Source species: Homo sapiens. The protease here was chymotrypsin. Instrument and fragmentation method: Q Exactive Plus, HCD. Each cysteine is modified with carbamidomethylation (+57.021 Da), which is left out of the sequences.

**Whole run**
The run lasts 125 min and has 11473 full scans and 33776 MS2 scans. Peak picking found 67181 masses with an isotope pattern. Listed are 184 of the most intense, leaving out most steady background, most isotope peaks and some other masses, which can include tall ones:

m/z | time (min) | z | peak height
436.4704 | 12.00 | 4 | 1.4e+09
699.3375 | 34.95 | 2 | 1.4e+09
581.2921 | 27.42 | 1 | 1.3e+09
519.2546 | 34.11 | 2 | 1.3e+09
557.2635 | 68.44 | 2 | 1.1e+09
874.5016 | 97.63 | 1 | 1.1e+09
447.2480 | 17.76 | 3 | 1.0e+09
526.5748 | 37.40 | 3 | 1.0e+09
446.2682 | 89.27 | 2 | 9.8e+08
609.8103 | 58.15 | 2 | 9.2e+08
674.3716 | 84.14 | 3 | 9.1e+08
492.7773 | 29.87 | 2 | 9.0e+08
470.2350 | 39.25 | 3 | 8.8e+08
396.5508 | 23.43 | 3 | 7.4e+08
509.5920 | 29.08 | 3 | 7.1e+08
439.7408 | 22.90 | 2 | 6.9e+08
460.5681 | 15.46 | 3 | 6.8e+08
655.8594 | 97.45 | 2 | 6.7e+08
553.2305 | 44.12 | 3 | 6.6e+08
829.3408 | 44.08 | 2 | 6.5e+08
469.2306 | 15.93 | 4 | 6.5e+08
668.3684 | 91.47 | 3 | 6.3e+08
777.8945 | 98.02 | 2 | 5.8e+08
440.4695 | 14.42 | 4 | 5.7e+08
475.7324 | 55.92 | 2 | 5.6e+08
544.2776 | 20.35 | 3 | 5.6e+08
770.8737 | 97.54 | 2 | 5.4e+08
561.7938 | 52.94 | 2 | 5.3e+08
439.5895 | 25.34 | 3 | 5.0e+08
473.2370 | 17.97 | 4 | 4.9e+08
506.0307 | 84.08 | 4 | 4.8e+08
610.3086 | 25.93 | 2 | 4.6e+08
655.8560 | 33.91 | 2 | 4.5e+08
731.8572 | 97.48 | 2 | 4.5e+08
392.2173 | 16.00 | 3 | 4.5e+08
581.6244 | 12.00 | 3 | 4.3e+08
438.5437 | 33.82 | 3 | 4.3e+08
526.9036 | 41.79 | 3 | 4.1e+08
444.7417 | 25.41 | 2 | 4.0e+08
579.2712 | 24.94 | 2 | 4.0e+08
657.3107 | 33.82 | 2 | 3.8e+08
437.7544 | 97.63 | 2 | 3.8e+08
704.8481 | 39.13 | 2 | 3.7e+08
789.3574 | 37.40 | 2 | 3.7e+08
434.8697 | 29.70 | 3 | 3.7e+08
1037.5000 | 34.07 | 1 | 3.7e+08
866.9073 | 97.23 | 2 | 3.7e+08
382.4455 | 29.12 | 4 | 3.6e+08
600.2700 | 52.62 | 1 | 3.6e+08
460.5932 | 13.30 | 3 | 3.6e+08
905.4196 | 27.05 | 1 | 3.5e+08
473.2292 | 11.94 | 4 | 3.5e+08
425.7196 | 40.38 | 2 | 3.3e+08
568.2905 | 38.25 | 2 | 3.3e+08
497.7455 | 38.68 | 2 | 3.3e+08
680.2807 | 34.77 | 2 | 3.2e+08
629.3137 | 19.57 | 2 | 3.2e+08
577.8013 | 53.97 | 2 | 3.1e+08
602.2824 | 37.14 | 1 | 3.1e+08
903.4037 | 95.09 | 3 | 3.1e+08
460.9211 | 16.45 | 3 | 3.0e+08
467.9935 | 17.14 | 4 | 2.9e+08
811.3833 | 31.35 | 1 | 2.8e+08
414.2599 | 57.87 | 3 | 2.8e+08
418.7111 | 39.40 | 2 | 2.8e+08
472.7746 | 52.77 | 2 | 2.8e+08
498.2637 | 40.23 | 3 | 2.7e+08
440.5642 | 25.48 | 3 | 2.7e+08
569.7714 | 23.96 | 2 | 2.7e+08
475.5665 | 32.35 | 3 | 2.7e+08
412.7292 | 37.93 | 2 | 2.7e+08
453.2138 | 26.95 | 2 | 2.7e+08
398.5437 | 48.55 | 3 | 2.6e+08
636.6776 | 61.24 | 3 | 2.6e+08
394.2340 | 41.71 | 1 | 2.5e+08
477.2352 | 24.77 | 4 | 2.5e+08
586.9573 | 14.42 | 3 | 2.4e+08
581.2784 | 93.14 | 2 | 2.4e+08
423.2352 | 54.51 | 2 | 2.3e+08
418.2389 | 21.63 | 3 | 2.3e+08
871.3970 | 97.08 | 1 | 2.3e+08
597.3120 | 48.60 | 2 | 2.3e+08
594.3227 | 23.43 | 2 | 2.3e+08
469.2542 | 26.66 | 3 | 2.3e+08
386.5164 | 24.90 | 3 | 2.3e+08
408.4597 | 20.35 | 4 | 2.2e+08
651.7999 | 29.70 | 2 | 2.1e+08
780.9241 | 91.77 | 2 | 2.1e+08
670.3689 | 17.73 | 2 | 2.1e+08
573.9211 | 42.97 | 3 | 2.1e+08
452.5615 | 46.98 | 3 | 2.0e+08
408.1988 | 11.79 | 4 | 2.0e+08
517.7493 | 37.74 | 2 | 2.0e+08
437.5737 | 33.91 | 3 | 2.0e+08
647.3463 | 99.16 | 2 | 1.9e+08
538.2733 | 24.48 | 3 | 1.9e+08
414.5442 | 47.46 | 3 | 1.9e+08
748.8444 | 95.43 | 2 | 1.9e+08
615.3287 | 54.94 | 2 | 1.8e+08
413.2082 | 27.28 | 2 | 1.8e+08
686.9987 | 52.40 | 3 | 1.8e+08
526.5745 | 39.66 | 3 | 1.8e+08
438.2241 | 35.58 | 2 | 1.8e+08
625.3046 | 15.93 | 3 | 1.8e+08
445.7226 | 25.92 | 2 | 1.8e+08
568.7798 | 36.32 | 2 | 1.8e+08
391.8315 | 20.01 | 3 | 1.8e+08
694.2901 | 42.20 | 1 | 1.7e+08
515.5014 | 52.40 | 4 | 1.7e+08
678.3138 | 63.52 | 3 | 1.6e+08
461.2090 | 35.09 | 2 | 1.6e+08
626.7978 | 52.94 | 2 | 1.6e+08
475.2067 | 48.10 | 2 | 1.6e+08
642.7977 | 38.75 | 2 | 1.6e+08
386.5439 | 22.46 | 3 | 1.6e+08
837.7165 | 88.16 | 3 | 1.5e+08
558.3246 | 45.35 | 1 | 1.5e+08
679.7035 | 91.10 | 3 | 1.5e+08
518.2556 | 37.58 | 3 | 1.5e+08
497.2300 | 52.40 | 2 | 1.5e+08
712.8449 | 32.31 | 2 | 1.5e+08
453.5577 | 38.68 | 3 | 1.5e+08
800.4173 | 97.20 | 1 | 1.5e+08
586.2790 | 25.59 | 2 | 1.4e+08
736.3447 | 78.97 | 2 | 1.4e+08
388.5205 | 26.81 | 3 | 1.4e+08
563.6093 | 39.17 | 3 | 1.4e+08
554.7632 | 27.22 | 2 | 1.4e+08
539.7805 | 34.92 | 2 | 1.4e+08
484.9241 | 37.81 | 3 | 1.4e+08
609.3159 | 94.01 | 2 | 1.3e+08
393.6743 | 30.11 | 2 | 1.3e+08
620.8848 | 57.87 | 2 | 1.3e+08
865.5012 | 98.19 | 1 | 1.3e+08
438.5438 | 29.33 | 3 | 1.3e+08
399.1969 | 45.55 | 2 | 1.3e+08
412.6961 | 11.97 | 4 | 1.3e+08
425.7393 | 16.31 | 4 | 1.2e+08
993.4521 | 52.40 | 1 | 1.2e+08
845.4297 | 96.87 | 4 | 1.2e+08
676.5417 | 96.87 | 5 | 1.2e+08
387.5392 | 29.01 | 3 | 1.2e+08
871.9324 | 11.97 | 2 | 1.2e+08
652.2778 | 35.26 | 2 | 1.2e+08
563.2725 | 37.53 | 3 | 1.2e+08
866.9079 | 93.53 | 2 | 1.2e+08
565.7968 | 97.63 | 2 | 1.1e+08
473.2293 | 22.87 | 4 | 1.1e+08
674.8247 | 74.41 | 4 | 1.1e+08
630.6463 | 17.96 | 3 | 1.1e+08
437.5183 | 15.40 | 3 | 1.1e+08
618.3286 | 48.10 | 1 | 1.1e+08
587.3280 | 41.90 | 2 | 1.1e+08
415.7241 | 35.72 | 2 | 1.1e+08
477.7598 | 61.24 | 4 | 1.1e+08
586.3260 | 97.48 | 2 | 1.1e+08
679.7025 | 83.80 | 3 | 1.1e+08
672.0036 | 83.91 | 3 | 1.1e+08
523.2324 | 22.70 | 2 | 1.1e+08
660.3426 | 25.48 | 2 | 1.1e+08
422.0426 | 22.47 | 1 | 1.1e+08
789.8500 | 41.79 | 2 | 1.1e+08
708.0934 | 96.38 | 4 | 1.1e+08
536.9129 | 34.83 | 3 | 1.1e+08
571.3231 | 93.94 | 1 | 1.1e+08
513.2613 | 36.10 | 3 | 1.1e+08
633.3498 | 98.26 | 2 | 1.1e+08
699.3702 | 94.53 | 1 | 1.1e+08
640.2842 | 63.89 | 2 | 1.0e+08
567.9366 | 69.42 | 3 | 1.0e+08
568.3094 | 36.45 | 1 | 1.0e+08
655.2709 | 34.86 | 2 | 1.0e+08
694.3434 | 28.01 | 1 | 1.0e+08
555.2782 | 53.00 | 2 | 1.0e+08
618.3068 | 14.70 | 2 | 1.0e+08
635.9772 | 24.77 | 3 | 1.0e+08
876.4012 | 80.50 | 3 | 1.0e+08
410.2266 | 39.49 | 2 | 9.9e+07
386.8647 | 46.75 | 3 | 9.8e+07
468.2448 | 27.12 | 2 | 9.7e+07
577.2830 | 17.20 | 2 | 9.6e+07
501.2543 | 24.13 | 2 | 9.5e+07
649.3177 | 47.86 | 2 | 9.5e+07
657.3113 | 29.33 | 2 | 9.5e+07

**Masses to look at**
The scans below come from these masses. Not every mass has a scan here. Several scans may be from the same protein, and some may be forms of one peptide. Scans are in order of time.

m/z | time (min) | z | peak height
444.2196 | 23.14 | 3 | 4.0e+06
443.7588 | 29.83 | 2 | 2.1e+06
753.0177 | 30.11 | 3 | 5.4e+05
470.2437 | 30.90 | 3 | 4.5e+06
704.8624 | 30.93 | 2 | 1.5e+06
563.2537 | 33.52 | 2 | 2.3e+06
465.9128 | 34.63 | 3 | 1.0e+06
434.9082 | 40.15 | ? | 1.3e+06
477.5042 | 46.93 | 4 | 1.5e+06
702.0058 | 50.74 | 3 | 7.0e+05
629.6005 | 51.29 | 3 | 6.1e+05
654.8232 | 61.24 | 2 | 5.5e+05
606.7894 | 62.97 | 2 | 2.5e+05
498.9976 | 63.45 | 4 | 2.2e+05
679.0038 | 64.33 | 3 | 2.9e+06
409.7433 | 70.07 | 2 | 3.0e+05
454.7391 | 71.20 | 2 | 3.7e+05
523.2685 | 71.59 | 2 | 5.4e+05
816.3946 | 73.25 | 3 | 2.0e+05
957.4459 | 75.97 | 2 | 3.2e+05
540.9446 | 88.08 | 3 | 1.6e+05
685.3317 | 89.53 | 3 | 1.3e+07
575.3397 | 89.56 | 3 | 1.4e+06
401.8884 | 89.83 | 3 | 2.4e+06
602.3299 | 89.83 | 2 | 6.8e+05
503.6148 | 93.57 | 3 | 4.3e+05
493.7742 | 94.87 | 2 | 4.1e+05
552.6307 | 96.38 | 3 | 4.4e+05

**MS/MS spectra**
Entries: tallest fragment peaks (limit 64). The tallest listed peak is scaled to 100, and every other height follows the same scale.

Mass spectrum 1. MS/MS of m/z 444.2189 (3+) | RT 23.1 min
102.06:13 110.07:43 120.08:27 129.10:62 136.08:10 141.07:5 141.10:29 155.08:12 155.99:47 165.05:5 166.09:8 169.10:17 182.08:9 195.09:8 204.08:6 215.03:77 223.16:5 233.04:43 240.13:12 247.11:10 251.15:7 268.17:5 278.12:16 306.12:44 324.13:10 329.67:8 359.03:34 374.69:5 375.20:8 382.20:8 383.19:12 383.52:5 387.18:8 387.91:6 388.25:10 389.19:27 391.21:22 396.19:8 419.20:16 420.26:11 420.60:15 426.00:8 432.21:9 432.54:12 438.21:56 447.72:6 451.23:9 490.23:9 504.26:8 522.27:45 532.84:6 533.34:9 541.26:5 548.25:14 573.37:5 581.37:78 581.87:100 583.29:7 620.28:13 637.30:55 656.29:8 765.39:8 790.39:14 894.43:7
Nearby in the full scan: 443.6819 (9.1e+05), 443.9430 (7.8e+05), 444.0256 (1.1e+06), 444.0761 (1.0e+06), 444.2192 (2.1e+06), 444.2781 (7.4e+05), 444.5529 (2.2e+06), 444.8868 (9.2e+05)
Assignments:
a1 102.06
Imm-H 110.07
Imm-F 120.08
y1 166.09
b3-H2O 306.12
b3 324.13
y6-NH3^2+ 374.69
y9^3+ 382.20
b7-H2O^2+ 396.19
b4-H2O 419.20
precursor-H2O^3+ 438.21
y7^2+ 447.72
y3 451.23
y8^2+ 504.26
y4 522.27
b5-H2O 548.25
b10^2+ 583.29
y5 637.30
y6 765.39
y7 894.43
Shortlist:
1. EGHIEKDAREF (very strong, 99%)
Source protein: Microtubule-associated serine/threonine-protein kinase 3 (MAST3, O60307) (or a close relative)

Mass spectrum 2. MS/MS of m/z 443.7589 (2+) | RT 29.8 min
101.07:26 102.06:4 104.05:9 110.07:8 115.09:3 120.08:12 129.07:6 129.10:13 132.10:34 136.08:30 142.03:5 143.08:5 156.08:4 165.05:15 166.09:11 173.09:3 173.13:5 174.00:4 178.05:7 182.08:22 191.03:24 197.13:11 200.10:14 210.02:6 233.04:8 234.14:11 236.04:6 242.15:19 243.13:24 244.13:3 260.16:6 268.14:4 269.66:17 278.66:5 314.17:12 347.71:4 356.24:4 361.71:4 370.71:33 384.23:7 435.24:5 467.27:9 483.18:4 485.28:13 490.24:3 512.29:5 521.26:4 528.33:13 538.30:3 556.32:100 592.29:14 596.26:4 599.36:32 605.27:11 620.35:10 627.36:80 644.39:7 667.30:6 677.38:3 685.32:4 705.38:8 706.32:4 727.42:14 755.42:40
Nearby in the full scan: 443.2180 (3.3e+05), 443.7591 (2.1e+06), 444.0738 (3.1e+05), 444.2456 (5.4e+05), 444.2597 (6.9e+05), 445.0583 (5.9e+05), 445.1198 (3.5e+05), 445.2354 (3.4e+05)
Assignments:
Imm-Q 101.07
int(AA-CO) 115.09
y1 132.10
int(AA) 143.08
int(TA) 173.09
int(AQ) 200.10
b4-H2O^2+ 234.14
y2-H2O 242.15
y2-NH3 243.13
y2 260.16
b2-NH3 268.14
b5-H2O^2+ 269.66
b5^2+ 278.66
y3-NH3 314.17
a3 356.24
b3 384.23
precursor-NH3^2+ 435.24
b4-H2O 467.27
b4 485.28
a5 528.33
b5 556.32
a6 599.36
b6 627.36
a7 727.42
b7 755.42
Shortlist:
1. RQVTAAQL (very strong, 99%)
Source protein: Large ribosomal subunit protein uL13m (MRPL13, Q9BYD1)

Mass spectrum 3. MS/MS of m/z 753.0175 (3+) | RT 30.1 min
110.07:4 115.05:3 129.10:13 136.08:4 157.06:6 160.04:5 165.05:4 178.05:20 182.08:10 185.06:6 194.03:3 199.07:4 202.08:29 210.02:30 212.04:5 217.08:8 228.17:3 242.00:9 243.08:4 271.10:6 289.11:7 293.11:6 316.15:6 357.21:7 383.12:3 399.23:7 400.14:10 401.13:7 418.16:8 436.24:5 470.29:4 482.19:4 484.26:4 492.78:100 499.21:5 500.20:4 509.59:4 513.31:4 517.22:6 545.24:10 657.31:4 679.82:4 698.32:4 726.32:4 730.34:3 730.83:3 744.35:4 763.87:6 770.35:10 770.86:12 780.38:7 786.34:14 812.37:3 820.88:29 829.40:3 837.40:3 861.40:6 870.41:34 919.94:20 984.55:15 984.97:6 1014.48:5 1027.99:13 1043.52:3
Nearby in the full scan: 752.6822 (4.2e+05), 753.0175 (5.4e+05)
Assignments:
Imm-Y 136.08
y1 182.08
b2-NH3 185.06
b2 202.08
b3-H2O 271.10
b3 289.11
y2-H2O 293.11
int(SEV) 316.15
int(VVTG) 357.21
b4-H2O 400.14
b4-NH3 401.13
b4 418.16
b5-H2O 499.21
b5-NH3 500.20
b5 517.22
y12^2+ 698.32
y6 726.32
y14^2+ 770.35
y14^2+ M+1 770.86
y15-NH3^2+ 812.37
y15^2+ 820.88
y16^2+ 870.41
y17^2+ 919.94
y19^2+ 1027.99
Shortlist:
1. SNSEVVTGSGRQEAQKTDAEY via the M+1 peak (strong, 90%)
Source protein: Cytoplasmic FMR1-interacting protein 1 (CYFIP1, Q7L576)

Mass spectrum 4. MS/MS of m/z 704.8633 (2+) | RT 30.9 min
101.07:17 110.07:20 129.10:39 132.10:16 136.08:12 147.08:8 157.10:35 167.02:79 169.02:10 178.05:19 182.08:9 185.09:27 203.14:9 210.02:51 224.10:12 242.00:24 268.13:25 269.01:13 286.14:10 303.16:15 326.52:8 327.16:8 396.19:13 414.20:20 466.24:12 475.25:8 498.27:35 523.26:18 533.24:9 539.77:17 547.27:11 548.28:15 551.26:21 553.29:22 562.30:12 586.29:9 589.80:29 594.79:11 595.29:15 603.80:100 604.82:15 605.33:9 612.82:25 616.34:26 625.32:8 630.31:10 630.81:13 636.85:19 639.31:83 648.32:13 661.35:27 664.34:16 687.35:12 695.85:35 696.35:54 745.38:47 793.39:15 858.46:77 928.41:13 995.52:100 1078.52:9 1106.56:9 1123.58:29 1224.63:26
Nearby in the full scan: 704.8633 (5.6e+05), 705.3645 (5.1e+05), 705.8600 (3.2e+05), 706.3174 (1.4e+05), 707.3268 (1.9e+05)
Assignments:
Imm-Q 101.07
Imm-H 110.07
y1 132.10
a2 157.10
b2 185.09
y2 203.14
b3-H2O 268.13
b3 286.14
int(PTQ) 327.16
b4-H2O 396.19
b4 414.20
b8-H2O^2+ 466.24
b8^2+ 475.25
y8^2+ 498.27
a5 523.26
b5-H2O 533.24
b9^2+ 539.77
b5 551.26
y9-H2O^2+ 553.29
y9^2+ 562.30
b10-H2O^2+ 594.79
b10-NH3^2+ 595.29
b10^2+ 603.80
y10^2+ 612.82
y5 616.34
b11-H2O^2+ 630.31
b11-H2O^2+ M+1 630.81
b11^2+ 639.31
y11^2+ 661.35
b6 664.34
precursor-H2O^2+ 695.85
precursor-NH3^2+ 696.35
y6 745.38
b7 793.39
y7 858.46
y8 995.52
b9 1078.52
y9-NH3 1106.56
y9 1123.58
y10 1224.63
Shortlist:
1. SPTQHLEREQAL (very strong, 99%)
Source protein: CYFIP-related Rac1 interactor B (CYRIB, Q9NUQ9)

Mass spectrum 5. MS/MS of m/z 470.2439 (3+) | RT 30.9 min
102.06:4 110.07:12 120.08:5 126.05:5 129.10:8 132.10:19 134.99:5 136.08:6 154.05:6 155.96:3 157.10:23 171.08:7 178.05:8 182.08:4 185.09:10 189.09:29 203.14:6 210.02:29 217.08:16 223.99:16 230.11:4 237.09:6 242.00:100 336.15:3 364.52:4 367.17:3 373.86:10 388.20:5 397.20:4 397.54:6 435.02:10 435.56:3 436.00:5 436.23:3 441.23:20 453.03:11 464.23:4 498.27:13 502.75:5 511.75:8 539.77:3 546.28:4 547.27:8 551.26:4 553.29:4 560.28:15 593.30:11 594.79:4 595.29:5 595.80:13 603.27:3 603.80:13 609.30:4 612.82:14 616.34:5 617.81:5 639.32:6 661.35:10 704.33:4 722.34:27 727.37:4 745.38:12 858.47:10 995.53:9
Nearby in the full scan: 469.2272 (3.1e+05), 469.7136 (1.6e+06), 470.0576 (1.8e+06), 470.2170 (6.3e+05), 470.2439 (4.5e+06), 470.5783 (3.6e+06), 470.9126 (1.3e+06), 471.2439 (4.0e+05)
The same neutral mass as scan 4, in a different charge state and at about the same time. Shared peaks include scan 4's y2, y5, y6, y7, y8, y8^2+, y10^2+ and y11^2+.
Assignments:
Imm-E 102.06
Imm-H 110.07
y1 132.10
a2 157.10
b2 185.09
y2 203.14
int(TQH) 367.17
y11^3+ 441.23
y8^2+ 498.27
b9^2+ 539.77
b5 551.26
y9-H2O^2+ 553.29
b10-H2O^2+ 594.79
b10-H2O^2+ M+1 595.29
b10^2+ 603.80
y10^2+ 612.82
y5 616.34
b11^2+ 639.32
y11^2+ 661.35
y6-H2O 727.37
y6 745.38
y7 858.47
y8 995.53
Shortlist:
1. SPTQHLEREQAL (very strong, 99%)
Source protein: CYFIP-related Rac1 interactor B (CYRIB, Q9NUQ9)

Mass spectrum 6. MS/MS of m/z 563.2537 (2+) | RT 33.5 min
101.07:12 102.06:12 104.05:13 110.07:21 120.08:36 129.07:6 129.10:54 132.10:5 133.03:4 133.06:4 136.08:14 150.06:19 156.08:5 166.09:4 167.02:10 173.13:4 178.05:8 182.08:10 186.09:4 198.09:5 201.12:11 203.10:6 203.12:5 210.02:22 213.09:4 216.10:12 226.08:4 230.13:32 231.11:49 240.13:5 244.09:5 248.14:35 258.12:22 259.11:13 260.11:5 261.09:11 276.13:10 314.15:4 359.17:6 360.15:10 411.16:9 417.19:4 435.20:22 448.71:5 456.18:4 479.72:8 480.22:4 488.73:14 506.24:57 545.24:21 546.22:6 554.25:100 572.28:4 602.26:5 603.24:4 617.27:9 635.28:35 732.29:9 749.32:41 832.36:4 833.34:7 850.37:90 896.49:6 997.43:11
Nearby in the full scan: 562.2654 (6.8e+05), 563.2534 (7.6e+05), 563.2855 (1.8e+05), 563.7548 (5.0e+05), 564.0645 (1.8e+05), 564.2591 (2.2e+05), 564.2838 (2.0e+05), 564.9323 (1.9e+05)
Assignments:
a1 101.07
Imm-E 102.06
Imm-M 104.05
Imm-F 120.08
y1 150.06
int(TN-H2O) 198.09
int(TN) 216.10
int(NE-H2O) 226.08
int(NE) 244.09
a2 248.14
b2-H2O 258.12
b2-NH3 259.11
y2-H2O 261.09
b2 276.13
b3-H2O 359.17
b3-NH3 360.15
y3 435.20
b8-H2O^2+ 479.72
b8-NH3^2+ 480.22
b8^2+ 488.73
y4 506.24
precursor-H2O^2+ 554.25
b5-H2O 602.26
b5-NH3 603.24
y5-H2O 617.27
y5 635.28
y6-NH3 732.29
y6 749.32
y7-H2O 832.36
y7-NH3 833.34
y7 850.37
y8 997.43
Shortlist:
1. QFTNEAREM (very strong, 99%)
Source protein: Cold shock domain-containing protein E1 (CSDE1, O75534)

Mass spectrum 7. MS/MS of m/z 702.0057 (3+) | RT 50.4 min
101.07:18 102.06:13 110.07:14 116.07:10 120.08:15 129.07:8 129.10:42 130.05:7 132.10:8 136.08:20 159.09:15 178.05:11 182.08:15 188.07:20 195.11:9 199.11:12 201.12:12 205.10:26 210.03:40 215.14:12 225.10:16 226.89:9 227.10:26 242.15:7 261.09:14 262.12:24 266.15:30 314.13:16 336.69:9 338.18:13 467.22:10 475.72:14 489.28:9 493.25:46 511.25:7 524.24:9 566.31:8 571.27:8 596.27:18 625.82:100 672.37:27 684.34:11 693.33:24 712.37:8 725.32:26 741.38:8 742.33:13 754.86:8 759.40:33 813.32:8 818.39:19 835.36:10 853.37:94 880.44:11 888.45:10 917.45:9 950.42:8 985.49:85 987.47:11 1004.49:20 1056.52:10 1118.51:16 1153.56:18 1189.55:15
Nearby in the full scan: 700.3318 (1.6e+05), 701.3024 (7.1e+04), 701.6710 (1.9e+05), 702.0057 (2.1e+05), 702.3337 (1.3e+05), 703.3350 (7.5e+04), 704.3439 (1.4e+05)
Assignments:
Imm-Q 101.07
Imm-E 102.06
Imm-H 110.07
y1 132.10
int(PP) 195.11
int(PE-CO) 199.11
b2 225.10
int(PE) 227.10
int(PPA) 266.15
int(PES) 314.13
y6^2+ 336.69
b3 338.18
b4 467.22
b8^2+ 475.72
y9^2+ 493.25
b9^2+ 524.24
b5 596.27
y12^2+ 625.82
y6 672.37
b6 725.32
y7-H2O 741.38
y7 759.40
b7-H2O 835.36
b7 853.37
y8 888.45
b8 950.42
y9 985.49
y10 1056.52
b10 1118.51
y11 1153.56
Shortlist:
1. SHLEEEQPPAPESPESRAL via the M+1 peak (very strong, 99%)
Source protein: Microtubule-associated serine/threonine-protein kinase 3 (MAST3, O60307)

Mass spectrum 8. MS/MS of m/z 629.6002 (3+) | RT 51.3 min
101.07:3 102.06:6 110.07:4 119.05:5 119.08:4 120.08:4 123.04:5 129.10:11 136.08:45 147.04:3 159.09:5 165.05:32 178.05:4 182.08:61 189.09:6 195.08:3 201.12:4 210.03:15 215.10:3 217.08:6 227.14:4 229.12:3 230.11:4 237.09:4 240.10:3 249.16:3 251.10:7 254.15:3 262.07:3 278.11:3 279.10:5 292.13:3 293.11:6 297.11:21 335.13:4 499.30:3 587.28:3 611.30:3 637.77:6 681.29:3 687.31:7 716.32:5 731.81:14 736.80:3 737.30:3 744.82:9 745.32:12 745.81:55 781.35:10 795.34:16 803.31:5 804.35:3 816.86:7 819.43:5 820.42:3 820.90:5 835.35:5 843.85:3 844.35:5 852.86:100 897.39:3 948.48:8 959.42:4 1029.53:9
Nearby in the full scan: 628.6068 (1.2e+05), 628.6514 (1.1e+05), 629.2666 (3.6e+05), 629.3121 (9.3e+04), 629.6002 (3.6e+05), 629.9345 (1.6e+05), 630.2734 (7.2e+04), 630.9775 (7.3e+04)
Assignments:
Imm-E 102.06
Imm-Y 136.08
Imm-W 159.09
y1 182.08
a2 189.09
int(EV-CO) 201.12
int(VD) 215.10
b2 217.08
int(EV) 229.12
y2-H2O 279.10
y2 297.11
b10^2+ 637.77
b11^2+ 681.29
b12-H2O^2+ 736.80
b12-H2O^2+ M+1 737.30
b12^2+ 745.81
b13^2+ 795.34
b7 803.31
y13^2+ 835.35
b14-H2O^2+ 843.85
b14-NH3^2+ 844.35
b14^2+ 852.86
y7 897.39
Shortlist:
1. SEDREEGWERSEVDY via the M+1 peak (very strong, 99%)
Source protein: Microtubule-associated serine/threonine-protein kinase 3 (MAST3, O60307)

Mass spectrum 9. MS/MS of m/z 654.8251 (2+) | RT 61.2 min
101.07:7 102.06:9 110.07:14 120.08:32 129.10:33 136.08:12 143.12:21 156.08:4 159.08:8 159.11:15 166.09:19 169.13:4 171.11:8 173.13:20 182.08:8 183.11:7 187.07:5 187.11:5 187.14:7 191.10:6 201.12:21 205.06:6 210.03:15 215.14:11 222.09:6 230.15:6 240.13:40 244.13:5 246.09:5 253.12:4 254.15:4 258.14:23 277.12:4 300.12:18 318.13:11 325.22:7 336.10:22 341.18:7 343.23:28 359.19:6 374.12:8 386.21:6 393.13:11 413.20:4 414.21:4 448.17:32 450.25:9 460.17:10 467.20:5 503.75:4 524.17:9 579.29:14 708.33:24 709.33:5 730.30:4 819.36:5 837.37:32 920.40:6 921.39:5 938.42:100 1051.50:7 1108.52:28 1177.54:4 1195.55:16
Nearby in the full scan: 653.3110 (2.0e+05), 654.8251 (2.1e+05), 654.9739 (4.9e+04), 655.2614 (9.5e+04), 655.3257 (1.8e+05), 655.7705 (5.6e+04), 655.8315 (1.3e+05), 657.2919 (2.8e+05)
Assignments:
Imm-Q 101.07
Imm-E 102.06
Imm-F 120.08
int(GI-CO) 143.12
y1 166.09
int(GI) 171.11
a2 173.13
b2-H2O 183.11
int(IT-CO) 187.14
b2 201.12
int(IT) 215.14
a3 230.15
b3-H2O 240.13
b3 258.14
y2-NH3 277.12
int(SGIT) 359.19
int(ERQ) 414.21
y3 450.25
y4 579.29
y5 708.33
y6-H2O 819.36
y6 837.37
y7-NH3 921.39
y7 938.42
y8 1051.50
y9 1108.52
y10-H2O 1177.54
y10 1195.55
Shortlist:
1. LSGITEEERQF (very strong, 99%)
Source protein: SH3 and multiple ankyrin repeat domains protein 2 (SHANK2, Q9UPX8)

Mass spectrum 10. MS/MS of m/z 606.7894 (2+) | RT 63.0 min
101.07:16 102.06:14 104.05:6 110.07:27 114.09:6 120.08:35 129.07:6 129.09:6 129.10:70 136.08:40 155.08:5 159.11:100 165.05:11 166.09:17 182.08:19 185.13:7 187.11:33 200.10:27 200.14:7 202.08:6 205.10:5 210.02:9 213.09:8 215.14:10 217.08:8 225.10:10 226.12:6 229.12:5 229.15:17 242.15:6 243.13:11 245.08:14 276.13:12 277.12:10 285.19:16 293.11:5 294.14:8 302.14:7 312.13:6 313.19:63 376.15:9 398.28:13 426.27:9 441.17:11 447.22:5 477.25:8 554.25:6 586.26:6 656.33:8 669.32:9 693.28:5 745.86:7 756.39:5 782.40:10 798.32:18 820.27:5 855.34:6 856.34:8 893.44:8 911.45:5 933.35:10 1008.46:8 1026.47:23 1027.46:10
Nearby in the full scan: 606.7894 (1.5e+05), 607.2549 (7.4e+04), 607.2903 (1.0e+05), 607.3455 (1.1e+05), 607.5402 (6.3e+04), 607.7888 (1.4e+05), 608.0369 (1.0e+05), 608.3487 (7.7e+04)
Assignments:
Imm-E 102.06
Imm-H 110.07
y1-H2O 114.09
a2 159.11
b2 187.11
y2 229.15
b3 302.14
int(SHS) 312.13
int(ESHS) 441.17
y8-H2O^2+ 447.22
y6 669.32
y7 782.40
y8-H2O 893.44
y8 911.45
y9-H2O 1008.46
y9 1026.47
Shortlist:
1. SVDELESHSPL (very strong, 99%)
Source protein: Phosphatidylinositol-3-phosphatase SAC1 (SACM1L, Q9NTJ5)

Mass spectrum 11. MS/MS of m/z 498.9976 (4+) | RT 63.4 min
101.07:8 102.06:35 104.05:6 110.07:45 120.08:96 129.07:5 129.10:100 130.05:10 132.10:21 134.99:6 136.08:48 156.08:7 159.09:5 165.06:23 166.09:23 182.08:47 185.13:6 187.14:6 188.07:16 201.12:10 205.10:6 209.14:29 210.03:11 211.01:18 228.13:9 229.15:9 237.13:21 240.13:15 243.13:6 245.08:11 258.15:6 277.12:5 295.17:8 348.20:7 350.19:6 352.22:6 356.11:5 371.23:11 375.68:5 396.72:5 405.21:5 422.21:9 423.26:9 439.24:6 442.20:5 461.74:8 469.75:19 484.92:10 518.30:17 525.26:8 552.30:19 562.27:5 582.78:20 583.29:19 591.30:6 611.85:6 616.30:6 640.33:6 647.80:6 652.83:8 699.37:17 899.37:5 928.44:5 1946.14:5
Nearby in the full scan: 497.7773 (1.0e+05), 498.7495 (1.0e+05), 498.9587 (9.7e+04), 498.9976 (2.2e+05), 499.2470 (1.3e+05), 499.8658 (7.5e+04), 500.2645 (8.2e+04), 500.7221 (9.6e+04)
Assignments:
Imm-Q 101.07
Imm-E 102.06
Imm-H 110.07
Imm-F 120.08
Imm-Y 136.08
y1 182.08
a2 209.14
b2 237.13
y2 295.17
y5^2+ 350.19
int(KLE) 371.23
b7^2+ 396.72
y3 423.26
int(FEKI) 518.30
y4 552.30
b10^2+ 582.78
y5 699.37
Shortlist:
1. HVGQKLEEQDEFEKIY via the M+1 peak (very strong, 98%)
Source protein: Phosphatidylinositol-3-phosphatase SAC1 (SACM1L, Q9NTJ5)

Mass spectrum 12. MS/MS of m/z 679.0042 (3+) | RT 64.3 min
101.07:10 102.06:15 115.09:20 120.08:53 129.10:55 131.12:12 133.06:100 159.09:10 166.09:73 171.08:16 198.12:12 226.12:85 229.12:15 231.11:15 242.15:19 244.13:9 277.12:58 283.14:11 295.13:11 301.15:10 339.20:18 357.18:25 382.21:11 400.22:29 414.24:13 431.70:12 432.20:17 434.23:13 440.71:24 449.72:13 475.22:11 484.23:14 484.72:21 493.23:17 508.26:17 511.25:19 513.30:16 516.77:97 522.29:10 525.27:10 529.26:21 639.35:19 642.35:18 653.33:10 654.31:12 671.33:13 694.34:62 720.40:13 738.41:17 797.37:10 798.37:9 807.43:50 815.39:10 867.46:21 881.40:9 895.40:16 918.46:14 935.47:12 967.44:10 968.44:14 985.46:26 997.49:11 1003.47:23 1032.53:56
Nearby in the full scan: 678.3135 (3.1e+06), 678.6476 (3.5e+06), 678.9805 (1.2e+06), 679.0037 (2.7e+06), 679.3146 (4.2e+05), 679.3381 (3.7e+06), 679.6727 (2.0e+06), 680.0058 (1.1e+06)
Assignments:
a1 101.07
Imm-E 102.06
Imm-F 120.08
y1 166.09
int(PQ-CO) 198.12
int(PQ) 226.12
int(VE) 229.12
int(QI) 242.15
int(KD) 244.13
y2-H2O 277.12
y2 295.13
int(GDK) 301.15
int(PQI) 339.20
int(GDKV) 400.22
b9-H2O^2+ 449.72
b10-H2O^2+ 493.23
y9-NH3^2+ 508.26
int(PQIGD) 511.25
y9^2+ 516.77
y4 522.29
b5-NH3 525.27
int(PQIGDK) 639.35
b6-H2O 653.33
b6-NH3 654.31
b6 671.33
y6 694.34
b8-H2O 797.37
b8-NH3 798.37
y7 807.43
b8 815.39
y17^2+ 918.46
b10-H2O 985.46
b10 1003.47
y9 1032.53
Shortlist:
1. QAKDVEGSTSPQIGDKVEF (very strong, 99%)
Source protein: Cold shock domain-containing protein E1 (CSDE1, O75534)

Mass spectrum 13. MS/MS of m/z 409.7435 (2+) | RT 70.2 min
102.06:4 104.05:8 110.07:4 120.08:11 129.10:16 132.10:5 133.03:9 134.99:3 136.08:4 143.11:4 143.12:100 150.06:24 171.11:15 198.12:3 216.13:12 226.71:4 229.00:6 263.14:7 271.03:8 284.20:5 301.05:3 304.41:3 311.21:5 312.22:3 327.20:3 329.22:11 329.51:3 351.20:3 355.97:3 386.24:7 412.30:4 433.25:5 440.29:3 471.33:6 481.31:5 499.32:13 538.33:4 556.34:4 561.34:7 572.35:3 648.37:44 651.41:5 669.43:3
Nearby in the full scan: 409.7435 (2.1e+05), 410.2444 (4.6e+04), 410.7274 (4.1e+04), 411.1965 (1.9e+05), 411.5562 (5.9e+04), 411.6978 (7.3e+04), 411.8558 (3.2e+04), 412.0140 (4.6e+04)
Assignments:
Imm-M 104.05
a2 143.12
y1 150.06
b2 171.11
int(SK-H2O) 198.12
int(SK) 216.13
y2 263.14
int(IGL) 284.20
int(LSK-H2O) 311.21
int(LSK) 329.22
b4 386.24
y4 433.25
a5 471.33
b5-H2O 481.31
b5 499.32
b6-H2O 538.33
b6 556.34
y5 561.34
y6 648.37
b7-H2O 651.41
b7 669.43
Shortlist:
1. GLSKIGLM (very strong, 99%)
Source protein: Microtubule-associated serine/threonine-protein kinase 3 (MAST3, O60307) (or a close relative)

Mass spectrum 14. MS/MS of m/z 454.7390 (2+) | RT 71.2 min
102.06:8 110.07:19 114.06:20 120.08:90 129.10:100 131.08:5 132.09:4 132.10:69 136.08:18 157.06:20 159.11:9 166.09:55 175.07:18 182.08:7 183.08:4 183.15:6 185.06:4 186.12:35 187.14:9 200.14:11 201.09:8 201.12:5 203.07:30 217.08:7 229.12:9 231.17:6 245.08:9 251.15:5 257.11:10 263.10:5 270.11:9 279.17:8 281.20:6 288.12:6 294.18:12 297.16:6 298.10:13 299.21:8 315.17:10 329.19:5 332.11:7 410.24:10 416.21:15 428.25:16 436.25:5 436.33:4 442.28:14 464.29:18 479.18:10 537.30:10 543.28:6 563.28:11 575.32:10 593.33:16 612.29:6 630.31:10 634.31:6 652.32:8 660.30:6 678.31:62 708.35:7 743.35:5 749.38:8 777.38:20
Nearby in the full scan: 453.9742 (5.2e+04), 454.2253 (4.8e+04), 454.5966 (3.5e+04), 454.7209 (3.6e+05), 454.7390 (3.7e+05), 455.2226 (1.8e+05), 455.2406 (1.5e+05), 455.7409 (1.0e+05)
Assignments:
Imm-F 120.08
y1 132.10
b2 200.14
y2 231.17
int(ATD-H2O) 270.11
int(ATD) 288.12
b4 416.21
int(TDFD) 479.18
b5 563.28
b6-H2O 660.30
b6 678.31
a7 749.38
b7 777.38
Shortlist:
1. KATDFDVL (very strong, 98%)
Source protein: Phosphatidylinositol-3-phosphatase SAC1 (SACM1L, Q9NTJ5)

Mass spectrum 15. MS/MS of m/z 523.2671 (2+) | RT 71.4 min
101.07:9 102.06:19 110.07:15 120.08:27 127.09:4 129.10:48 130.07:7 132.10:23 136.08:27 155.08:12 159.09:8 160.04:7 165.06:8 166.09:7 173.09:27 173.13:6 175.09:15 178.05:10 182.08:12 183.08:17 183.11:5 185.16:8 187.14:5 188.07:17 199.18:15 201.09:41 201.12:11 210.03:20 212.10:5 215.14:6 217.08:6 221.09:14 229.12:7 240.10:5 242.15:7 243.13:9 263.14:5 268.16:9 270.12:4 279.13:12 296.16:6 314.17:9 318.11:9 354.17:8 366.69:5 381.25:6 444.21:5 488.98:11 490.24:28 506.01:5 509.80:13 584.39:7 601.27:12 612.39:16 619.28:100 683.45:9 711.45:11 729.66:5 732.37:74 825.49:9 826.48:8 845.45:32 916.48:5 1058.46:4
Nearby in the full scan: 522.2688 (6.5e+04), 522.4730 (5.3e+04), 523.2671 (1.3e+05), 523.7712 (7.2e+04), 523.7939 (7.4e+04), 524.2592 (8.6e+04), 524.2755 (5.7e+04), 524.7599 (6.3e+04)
Assignments:
a1 102.06
Imm-W 159.09
a2 173.09
b2-H2O 183.08
b2 201.09
int(IE-CO) 215.14
int(IE) 243.13
b3-H2O 296.16
b3 314.17
y5^2+ 366.69
y3 490.24
y4-H2O 601.27
y4 619.28
y5 732.37
y6 845.45
y7 916.48
Shortlist:
1. EALIEREW (very strong, 99%)
Source protein: Myotubularin-related protein 9 (MTMR9, Q96QG7)

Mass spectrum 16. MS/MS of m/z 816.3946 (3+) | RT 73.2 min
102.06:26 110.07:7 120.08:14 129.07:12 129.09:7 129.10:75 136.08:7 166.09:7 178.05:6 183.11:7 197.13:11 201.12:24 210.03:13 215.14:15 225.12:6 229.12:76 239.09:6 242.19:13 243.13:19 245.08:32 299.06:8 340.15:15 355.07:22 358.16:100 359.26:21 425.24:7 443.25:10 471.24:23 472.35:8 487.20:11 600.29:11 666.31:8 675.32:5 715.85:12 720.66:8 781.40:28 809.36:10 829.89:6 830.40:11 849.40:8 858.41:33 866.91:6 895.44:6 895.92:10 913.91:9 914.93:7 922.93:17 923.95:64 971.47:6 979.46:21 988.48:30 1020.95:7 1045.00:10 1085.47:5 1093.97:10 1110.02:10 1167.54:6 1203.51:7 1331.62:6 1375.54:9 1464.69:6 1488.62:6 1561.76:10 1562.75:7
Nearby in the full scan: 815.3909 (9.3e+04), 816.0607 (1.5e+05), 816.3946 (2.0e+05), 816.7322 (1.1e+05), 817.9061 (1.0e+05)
Assignments:
Imm-E 102.06
int(GA) 129.07
a2 201.12
int(EL-CO) 215.14
int(EL-H2O) 225.12
b2 229.12
int(IK) 242.19
int(EL) 243.13
int(DE) 245.08
b3-H2O 340.15
b3 358.16
y3 359.26
a4 443.25
b4 471.24
y4 472.35
int(DELE) 487.20
b5 600.29
y15^2+ 781.40
y17-NH3^2+ 858.41
y18^2+ 895.44
y19^2+ 923.95
y20-H2O^2+ 979.46
y20^2+ 988.48
y21^2+ 1045.00
Shortlist:
1. LDELEGGGNPGASCKDTSGEIKVL via the M+1 peak (strong, 90%)
Source protein: Golgi-associated PDZ and coiled-coil motif-containing protein (GOPC, Q9HD26)

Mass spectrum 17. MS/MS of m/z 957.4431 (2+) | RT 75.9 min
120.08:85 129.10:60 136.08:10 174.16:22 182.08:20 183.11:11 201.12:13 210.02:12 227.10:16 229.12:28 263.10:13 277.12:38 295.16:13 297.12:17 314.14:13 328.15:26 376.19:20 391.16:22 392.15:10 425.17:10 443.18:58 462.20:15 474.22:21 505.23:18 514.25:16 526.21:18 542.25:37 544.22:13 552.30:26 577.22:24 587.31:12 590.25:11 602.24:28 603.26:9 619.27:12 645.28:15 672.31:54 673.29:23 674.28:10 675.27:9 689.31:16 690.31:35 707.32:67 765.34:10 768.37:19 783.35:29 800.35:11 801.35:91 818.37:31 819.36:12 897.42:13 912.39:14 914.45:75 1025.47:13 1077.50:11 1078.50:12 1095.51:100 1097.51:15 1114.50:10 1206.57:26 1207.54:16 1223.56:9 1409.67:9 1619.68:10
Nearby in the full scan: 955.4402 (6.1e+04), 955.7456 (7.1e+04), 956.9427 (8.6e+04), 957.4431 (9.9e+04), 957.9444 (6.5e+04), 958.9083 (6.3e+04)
Assignments:
Imm-F 120.08
Imm-Y 136.08
y1 182.08
a2 201.12
b2 229.12
int(DF) 263.10
int(FE) 277.12
y2 295.16
int(NAQ) 314.14
int(PTE) 328.15
b3 376.19
int(FEN) 391.16
int(FENA) 462.20
int(ESEK) 474.22
b4 505.23
int(PTESE) 544.22
y4 552.30
b5-NH3 602.24
b5 619.27
int(PTESEK) 672.31
b6-NH3 673.29
b6 690.31
y6 768.37
b7-H2O 800.35
b7-H2O M+1 801.35
b7 818.37
y7 897.42
y9-H2O 1077.50
y9-H2O M+1 1078.50
y9 1095.51
y10 1223.56
Shortlist:
1. LDFENAQPTESEKEIY via the M+1 peak (very strong, 99%)
Source protein: CYFIP-related Rac1 interactor B (CYRIB, Q9NUQ9)

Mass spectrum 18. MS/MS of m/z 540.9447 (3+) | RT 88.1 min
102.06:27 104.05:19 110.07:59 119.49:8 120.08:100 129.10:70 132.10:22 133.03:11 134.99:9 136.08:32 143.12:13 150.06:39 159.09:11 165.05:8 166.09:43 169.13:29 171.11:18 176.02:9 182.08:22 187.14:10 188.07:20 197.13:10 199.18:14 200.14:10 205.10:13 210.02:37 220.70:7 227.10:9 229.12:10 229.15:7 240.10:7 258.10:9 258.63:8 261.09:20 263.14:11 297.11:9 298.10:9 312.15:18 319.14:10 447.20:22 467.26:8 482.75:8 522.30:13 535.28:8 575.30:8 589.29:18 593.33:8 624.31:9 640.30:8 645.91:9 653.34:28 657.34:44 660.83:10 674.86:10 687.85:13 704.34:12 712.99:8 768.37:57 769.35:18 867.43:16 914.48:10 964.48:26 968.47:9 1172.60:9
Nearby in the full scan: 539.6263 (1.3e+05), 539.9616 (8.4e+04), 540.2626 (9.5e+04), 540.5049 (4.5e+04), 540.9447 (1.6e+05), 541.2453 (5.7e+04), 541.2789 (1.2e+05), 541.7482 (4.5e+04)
Assignments:
Imm-M 104.05
Imm-Y 136.08
y1 182.08
int(PVD) 312.15
b4 447.20
y8^2+ 482.75
y4 522.30
b6-CH4SO 593.33
y5 653.34
b6 657.34
y6 768.37
y7 867.43
y8 964.48
b9 968.47
Shortlist:
1. KNM[+15.9949]GPLPVDMARLY (very strong, 99%)
Source protein: Microtubule-associated serine/threonine-protein kinase 3 (MAST3, O60307)

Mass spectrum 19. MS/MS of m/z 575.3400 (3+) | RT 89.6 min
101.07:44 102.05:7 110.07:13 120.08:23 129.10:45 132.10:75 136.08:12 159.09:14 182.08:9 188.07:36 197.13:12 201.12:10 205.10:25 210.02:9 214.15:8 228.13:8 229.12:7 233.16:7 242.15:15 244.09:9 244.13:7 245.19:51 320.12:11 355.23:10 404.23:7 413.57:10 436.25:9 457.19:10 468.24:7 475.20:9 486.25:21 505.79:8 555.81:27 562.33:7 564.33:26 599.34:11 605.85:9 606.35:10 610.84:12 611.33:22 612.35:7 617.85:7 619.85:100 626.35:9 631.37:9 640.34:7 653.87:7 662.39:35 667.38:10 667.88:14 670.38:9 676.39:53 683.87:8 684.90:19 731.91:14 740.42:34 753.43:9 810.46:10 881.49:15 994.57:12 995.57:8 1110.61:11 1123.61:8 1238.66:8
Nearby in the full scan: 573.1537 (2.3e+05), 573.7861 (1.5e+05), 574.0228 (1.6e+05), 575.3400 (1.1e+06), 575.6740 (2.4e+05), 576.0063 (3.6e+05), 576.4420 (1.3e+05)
Assignments:
Imm-Q 101.07
Imm-E 102.05
y1 132.10
a2 201.12
int(QI-CO) 214.15
int(VQ) 228.13
b2 229.12
int(QI) 242.15
int(DK) 244.13
y2 245.19
y3-H2O 355.23
b4-H2O 468.24
b4 486.25
b10^2+ 555.81
b5 599.34
b11-H2O^2+ 610.84
b11-NH3^2+ 611.33
b11^2+ 619.85
b12-H2O^2+ 667.38
b12-NH3^2+ 667.88
b6 670.38
b12^2+ 676.39
b13-NH3^2+ 731.91
b13^2+ 740.42
b10 1110.61
Shortlist:
1. LDKELAGRVQQIQLL (very strong, 99%)
Source protein: Golgi-associated PDZ and coiled-coil motif-containing protein (GOPC, Q9HD26)

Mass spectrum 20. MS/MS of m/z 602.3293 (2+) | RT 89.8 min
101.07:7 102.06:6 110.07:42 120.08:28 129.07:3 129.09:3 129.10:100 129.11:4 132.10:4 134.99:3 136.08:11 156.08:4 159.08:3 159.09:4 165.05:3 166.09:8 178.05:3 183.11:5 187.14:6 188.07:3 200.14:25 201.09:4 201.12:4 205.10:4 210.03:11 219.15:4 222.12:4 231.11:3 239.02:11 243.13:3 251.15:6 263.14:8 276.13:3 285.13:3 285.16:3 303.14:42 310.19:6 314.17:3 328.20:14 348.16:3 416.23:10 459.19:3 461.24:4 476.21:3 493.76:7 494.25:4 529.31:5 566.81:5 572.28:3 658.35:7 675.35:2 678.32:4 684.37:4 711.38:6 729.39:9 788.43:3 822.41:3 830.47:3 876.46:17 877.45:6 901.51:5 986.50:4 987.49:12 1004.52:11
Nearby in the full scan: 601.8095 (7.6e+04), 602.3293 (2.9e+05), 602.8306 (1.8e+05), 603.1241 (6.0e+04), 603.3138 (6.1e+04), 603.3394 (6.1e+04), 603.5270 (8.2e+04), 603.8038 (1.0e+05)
Assignments:
Imm-Q 101.07
Imm-E 102.06
Imm-H 110.07
Imm-F 120.08
y1 166.09
b2-NH3 183.11
b2 200.14
int(AE) 201.09
int(EI) 243.13
int(LH) 251.15
int(QF) 276.13
y2-H2O 285.13
y2 303.14
b3-H2O 310.19
int(AEI) 314.17
b3 328.20
int(FAE) 348.16
y3 416.23
int(FAEI) 461.24
int(QFAE) 476.21
y8-H2O^2+ 493.76
y8-NH3^2+ 494.25
y4 529.31
y9^2+ 566.81
y5 658.35
b6 675.35
y6-H2O 711.38
y6 729.39
b7 788.43
y7 876.46
b8 901.51
y8-H2O 986.50
y8-NH3 987.49
y8 1004.52
Shortlist:
1. AKQFAEILHF (very strong, 99%)
Source protein: CYFIP-related Rac1 interactor B (CYRIB, Q9NUQ9)

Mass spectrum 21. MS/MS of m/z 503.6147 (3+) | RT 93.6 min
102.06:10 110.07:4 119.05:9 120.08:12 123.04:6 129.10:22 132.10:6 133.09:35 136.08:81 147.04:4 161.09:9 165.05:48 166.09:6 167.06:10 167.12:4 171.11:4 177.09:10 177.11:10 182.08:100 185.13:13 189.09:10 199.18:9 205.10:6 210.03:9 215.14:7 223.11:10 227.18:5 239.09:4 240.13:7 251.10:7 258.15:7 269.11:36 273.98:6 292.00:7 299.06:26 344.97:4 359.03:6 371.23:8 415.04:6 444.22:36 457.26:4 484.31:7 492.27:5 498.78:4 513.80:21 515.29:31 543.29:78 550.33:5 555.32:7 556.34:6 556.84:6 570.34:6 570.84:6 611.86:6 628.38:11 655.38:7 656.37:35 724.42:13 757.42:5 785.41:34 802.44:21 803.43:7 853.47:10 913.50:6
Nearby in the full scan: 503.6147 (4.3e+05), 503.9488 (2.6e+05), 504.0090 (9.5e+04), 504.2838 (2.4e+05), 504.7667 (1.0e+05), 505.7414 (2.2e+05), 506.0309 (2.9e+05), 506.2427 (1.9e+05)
Assignments:
Imm-E 102.06
Imm-Y 136.08
int(TS-CO) 161.09
y1 182.08
int(TS) 189.09
int(LL-CO) 199.18
int(LT) 215.14
int(LL) 227.18
int(EK-H2O) 240.13
y2-H2O 251.10
int(EK) 258.15
y2 269.11
int(IEK) 371.23
b4 444.22
b8^2+ 457.26
int(IEKL) 484.31
b9^2+ 513.80
a5 515.29
b5 543.29
b10^2+ 570.34
b10^2+ M+1 570.84
b11-H2O^2+ 611.86
a6 628.38
b12-H2O^2+ 655.38
b6 656.37
y6 724.42
a7 757.42
b7 785.41
y7 853.47
b8 913.50
Shortlist:
1. RETGVIEKLLTSY (very strong, 99%)
Source protein: Cold shock domain-containing protein E1 (CSDE1, O75534)

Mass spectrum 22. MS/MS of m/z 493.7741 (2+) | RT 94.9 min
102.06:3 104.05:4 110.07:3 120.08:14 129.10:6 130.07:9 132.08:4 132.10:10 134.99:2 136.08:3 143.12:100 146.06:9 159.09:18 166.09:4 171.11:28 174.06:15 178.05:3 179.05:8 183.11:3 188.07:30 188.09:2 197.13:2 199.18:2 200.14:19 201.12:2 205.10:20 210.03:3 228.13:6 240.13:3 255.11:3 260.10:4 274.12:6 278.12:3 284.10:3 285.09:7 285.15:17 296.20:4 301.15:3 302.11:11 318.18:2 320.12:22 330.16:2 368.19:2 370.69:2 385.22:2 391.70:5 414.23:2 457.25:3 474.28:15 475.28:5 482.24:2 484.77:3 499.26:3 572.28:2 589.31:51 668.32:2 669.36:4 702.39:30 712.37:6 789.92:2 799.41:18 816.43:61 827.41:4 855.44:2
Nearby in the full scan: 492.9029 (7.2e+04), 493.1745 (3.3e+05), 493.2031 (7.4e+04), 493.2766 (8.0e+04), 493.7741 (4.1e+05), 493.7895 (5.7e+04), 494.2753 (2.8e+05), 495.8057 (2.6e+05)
Assignments:
y1 132.10
a2 143.12
Imm-W 159.09
b2 171.11
int(LN-CO) 200.14
int(LN) 228.13
b3 285.15
y2 318.18
int(IDR) 385.22
y3-NH3 457.25
y3 474.28
precursor-H2O^2+ 484.77
int(NIDR) 499.26
y4-NH3 572.28
y4 589.31
b6 669.36
y5 702.39
y6-NH3 799.41
y6 816.43
b7 855.44
Shortlist:
1. GLNIDRWL (very strong, 99%)
Source protein: NADH dehydrogenase [ubiquinone] iron-sulfur protein 5 (NDUFS5, O43920)

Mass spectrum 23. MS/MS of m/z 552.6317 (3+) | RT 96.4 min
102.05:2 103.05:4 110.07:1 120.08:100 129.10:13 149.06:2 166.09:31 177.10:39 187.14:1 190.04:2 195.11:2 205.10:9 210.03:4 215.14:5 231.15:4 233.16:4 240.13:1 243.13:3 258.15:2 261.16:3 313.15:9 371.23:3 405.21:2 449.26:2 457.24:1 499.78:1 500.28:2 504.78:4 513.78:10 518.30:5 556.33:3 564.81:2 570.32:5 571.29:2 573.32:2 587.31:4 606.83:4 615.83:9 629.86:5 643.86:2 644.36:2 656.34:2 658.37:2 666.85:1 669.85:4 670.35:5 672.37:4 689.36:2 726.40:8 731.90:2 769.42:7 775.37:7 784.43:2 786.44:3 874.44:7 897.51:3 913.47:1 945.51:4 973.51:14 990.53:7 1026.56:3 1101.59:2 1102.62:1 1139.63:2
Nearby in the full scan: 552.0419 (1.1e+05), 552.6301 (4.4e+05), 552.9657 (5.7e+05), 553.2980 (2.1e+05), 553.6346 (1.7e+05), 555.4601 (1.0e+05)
Assignments:
Imm-E 102.05
Imm-F 120.08
y1 166.09
a2 177.10
b2 205.10
int(IE-CO) 215.14
int(FI-CO) 233.16
int(KE-H2O) 240.13
int(IE) 243.13
int(KE) 258.15
int(FI) 261.16
y2 313.15
int(KEI) 371.23
int(KEIF) 518.30
b11-H2O^2+ 606.83
b11^2+ 615.83
y11^2+ 669.85
y11^2+ M+1 670.35
b12^2+ 672.37
y12^2+ 726.40
b7 775.37
b8 874.44
b9 973.51
b10 1101.59
Shortlist:
1. GFIERGDVVKEIFF (very strong, 99%)
Source protein: Cold shock domain-containing protein E1 (CSDE1, O75534)

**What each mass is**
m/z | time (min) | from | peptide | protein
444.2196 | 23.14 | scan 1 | EGHIEKDAREF | MAST3 (or a close relative)
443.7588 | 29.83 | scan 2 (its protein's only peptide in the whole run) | RQVTAAQL | MRPL13 (rests on one peptide)
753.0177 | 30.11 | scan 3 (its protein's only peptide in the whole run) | SNSEVVTGSGRQEAQKTDAEY via the M+1 peak | CYFIP1 (rests on one peptide)
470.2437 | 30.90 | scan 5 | SPTQHLEREQAL | CYRIB
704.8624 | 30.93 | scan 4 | SPTQHLEREQAL | CYRIB
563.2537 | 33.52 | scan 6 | QFTNEAREM | CSDE1
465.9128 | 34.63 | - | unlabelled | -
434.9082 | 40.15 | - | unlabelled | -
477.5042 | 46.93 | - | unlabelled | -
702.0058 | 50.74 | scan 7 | SHLEEEQPPAPESPESRAL via the M+1 peak | MAST3
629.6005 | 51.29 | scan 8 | SEDREEGWERSEVDY via the M+1 peak | MAST3
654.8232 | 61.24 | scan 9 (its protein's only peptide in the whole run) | LSGITEEERQF | SHANK2 (rests on one peptide)
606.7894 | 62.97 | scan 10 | SVDELESHSPL | SACM1L
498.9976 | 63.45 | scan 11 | HVGQKLEEQDEFEKIY via the M+1 peak | SACM1L
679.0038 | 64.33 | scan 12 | QAKDVEGSTSPQIGDKVEF | CSDE1
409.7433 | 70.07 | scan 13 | GLSKIGLM | MAST3 (or a close relative)
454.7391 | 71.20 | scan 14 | KATDFDVL | SACM1L
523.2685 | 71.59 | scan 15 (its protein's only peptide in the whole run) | EALIEREW | MTMR9 (rests on one peptide)
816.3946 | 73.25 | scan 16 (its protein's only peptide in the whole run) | LDELEGGGNPGASCKDTSGEIKVL via the M+1 peak | GOPC (rests on one peptide)
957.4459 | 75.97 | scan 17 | LDFENAQPTESEKEIY via the M+1 peak | CYRIB
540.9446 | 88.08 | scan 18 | KNM[+15.9949]GPLPVDMARLY | MAST3
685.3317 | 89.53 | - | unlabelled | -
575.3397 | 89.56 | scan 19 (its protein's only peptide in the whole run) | LDKELAGRVQQIQLL | GOPC (rests on one peptide)
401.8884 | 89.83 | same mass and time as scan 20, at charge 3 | AKQFAEILHF | CYRIB
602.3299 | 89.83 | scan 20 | AKQFAEILHF | CYRIB
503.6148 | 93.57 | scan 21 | RETGVIEKLLTSY | CSDE1
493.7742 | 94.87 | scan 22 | GLNIDRWL | NDUFS5
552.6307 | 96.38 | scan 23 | GFIERGDVVKEIFF | CSDE1

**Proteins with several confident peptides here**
- Scans 1, 7, 8, 13 and 18: 5 peptides of Microtubule-associated serine/threonine-protein kinase 3 (MAST3, O60307). These scans cover residues 336-354, 457-470, 510-517, 525-535 and 728-742 of its 1309 residues. 2 of the peptides could also come from a close relative.
- Scans 4, 5, 17 and 20: 3 peptides of CYFIP-related Rac1 interactor B (CYRIB, Q9NUQ9). These scans cover residues 21-36 and 117-138 of its 324 residues.
- Scans 6, 12, 21 and 23: 4 peptides of Cold shock domain-containing protein E1 (CSDE1, O75534). These scans cover residues 25-37, 198-211, 342-350 and 473-491 of its 798 residues.
- Scans 10, 11 and 14: 3 peptides of Phosphatidylinositol-3-phosphatase SAC1 (SACM1L, Q9NTJ5). These scans cover residues 91-98, 419-434 and 503-513 of its 587 residues.
- Scans 16 and 19: 2 peptides of Golgi-associated PDZ and coiled-coil motif-containing protein (GOPC, Q9HD26). These scans cover residues 210-224 and 395-418 of its 462 residues.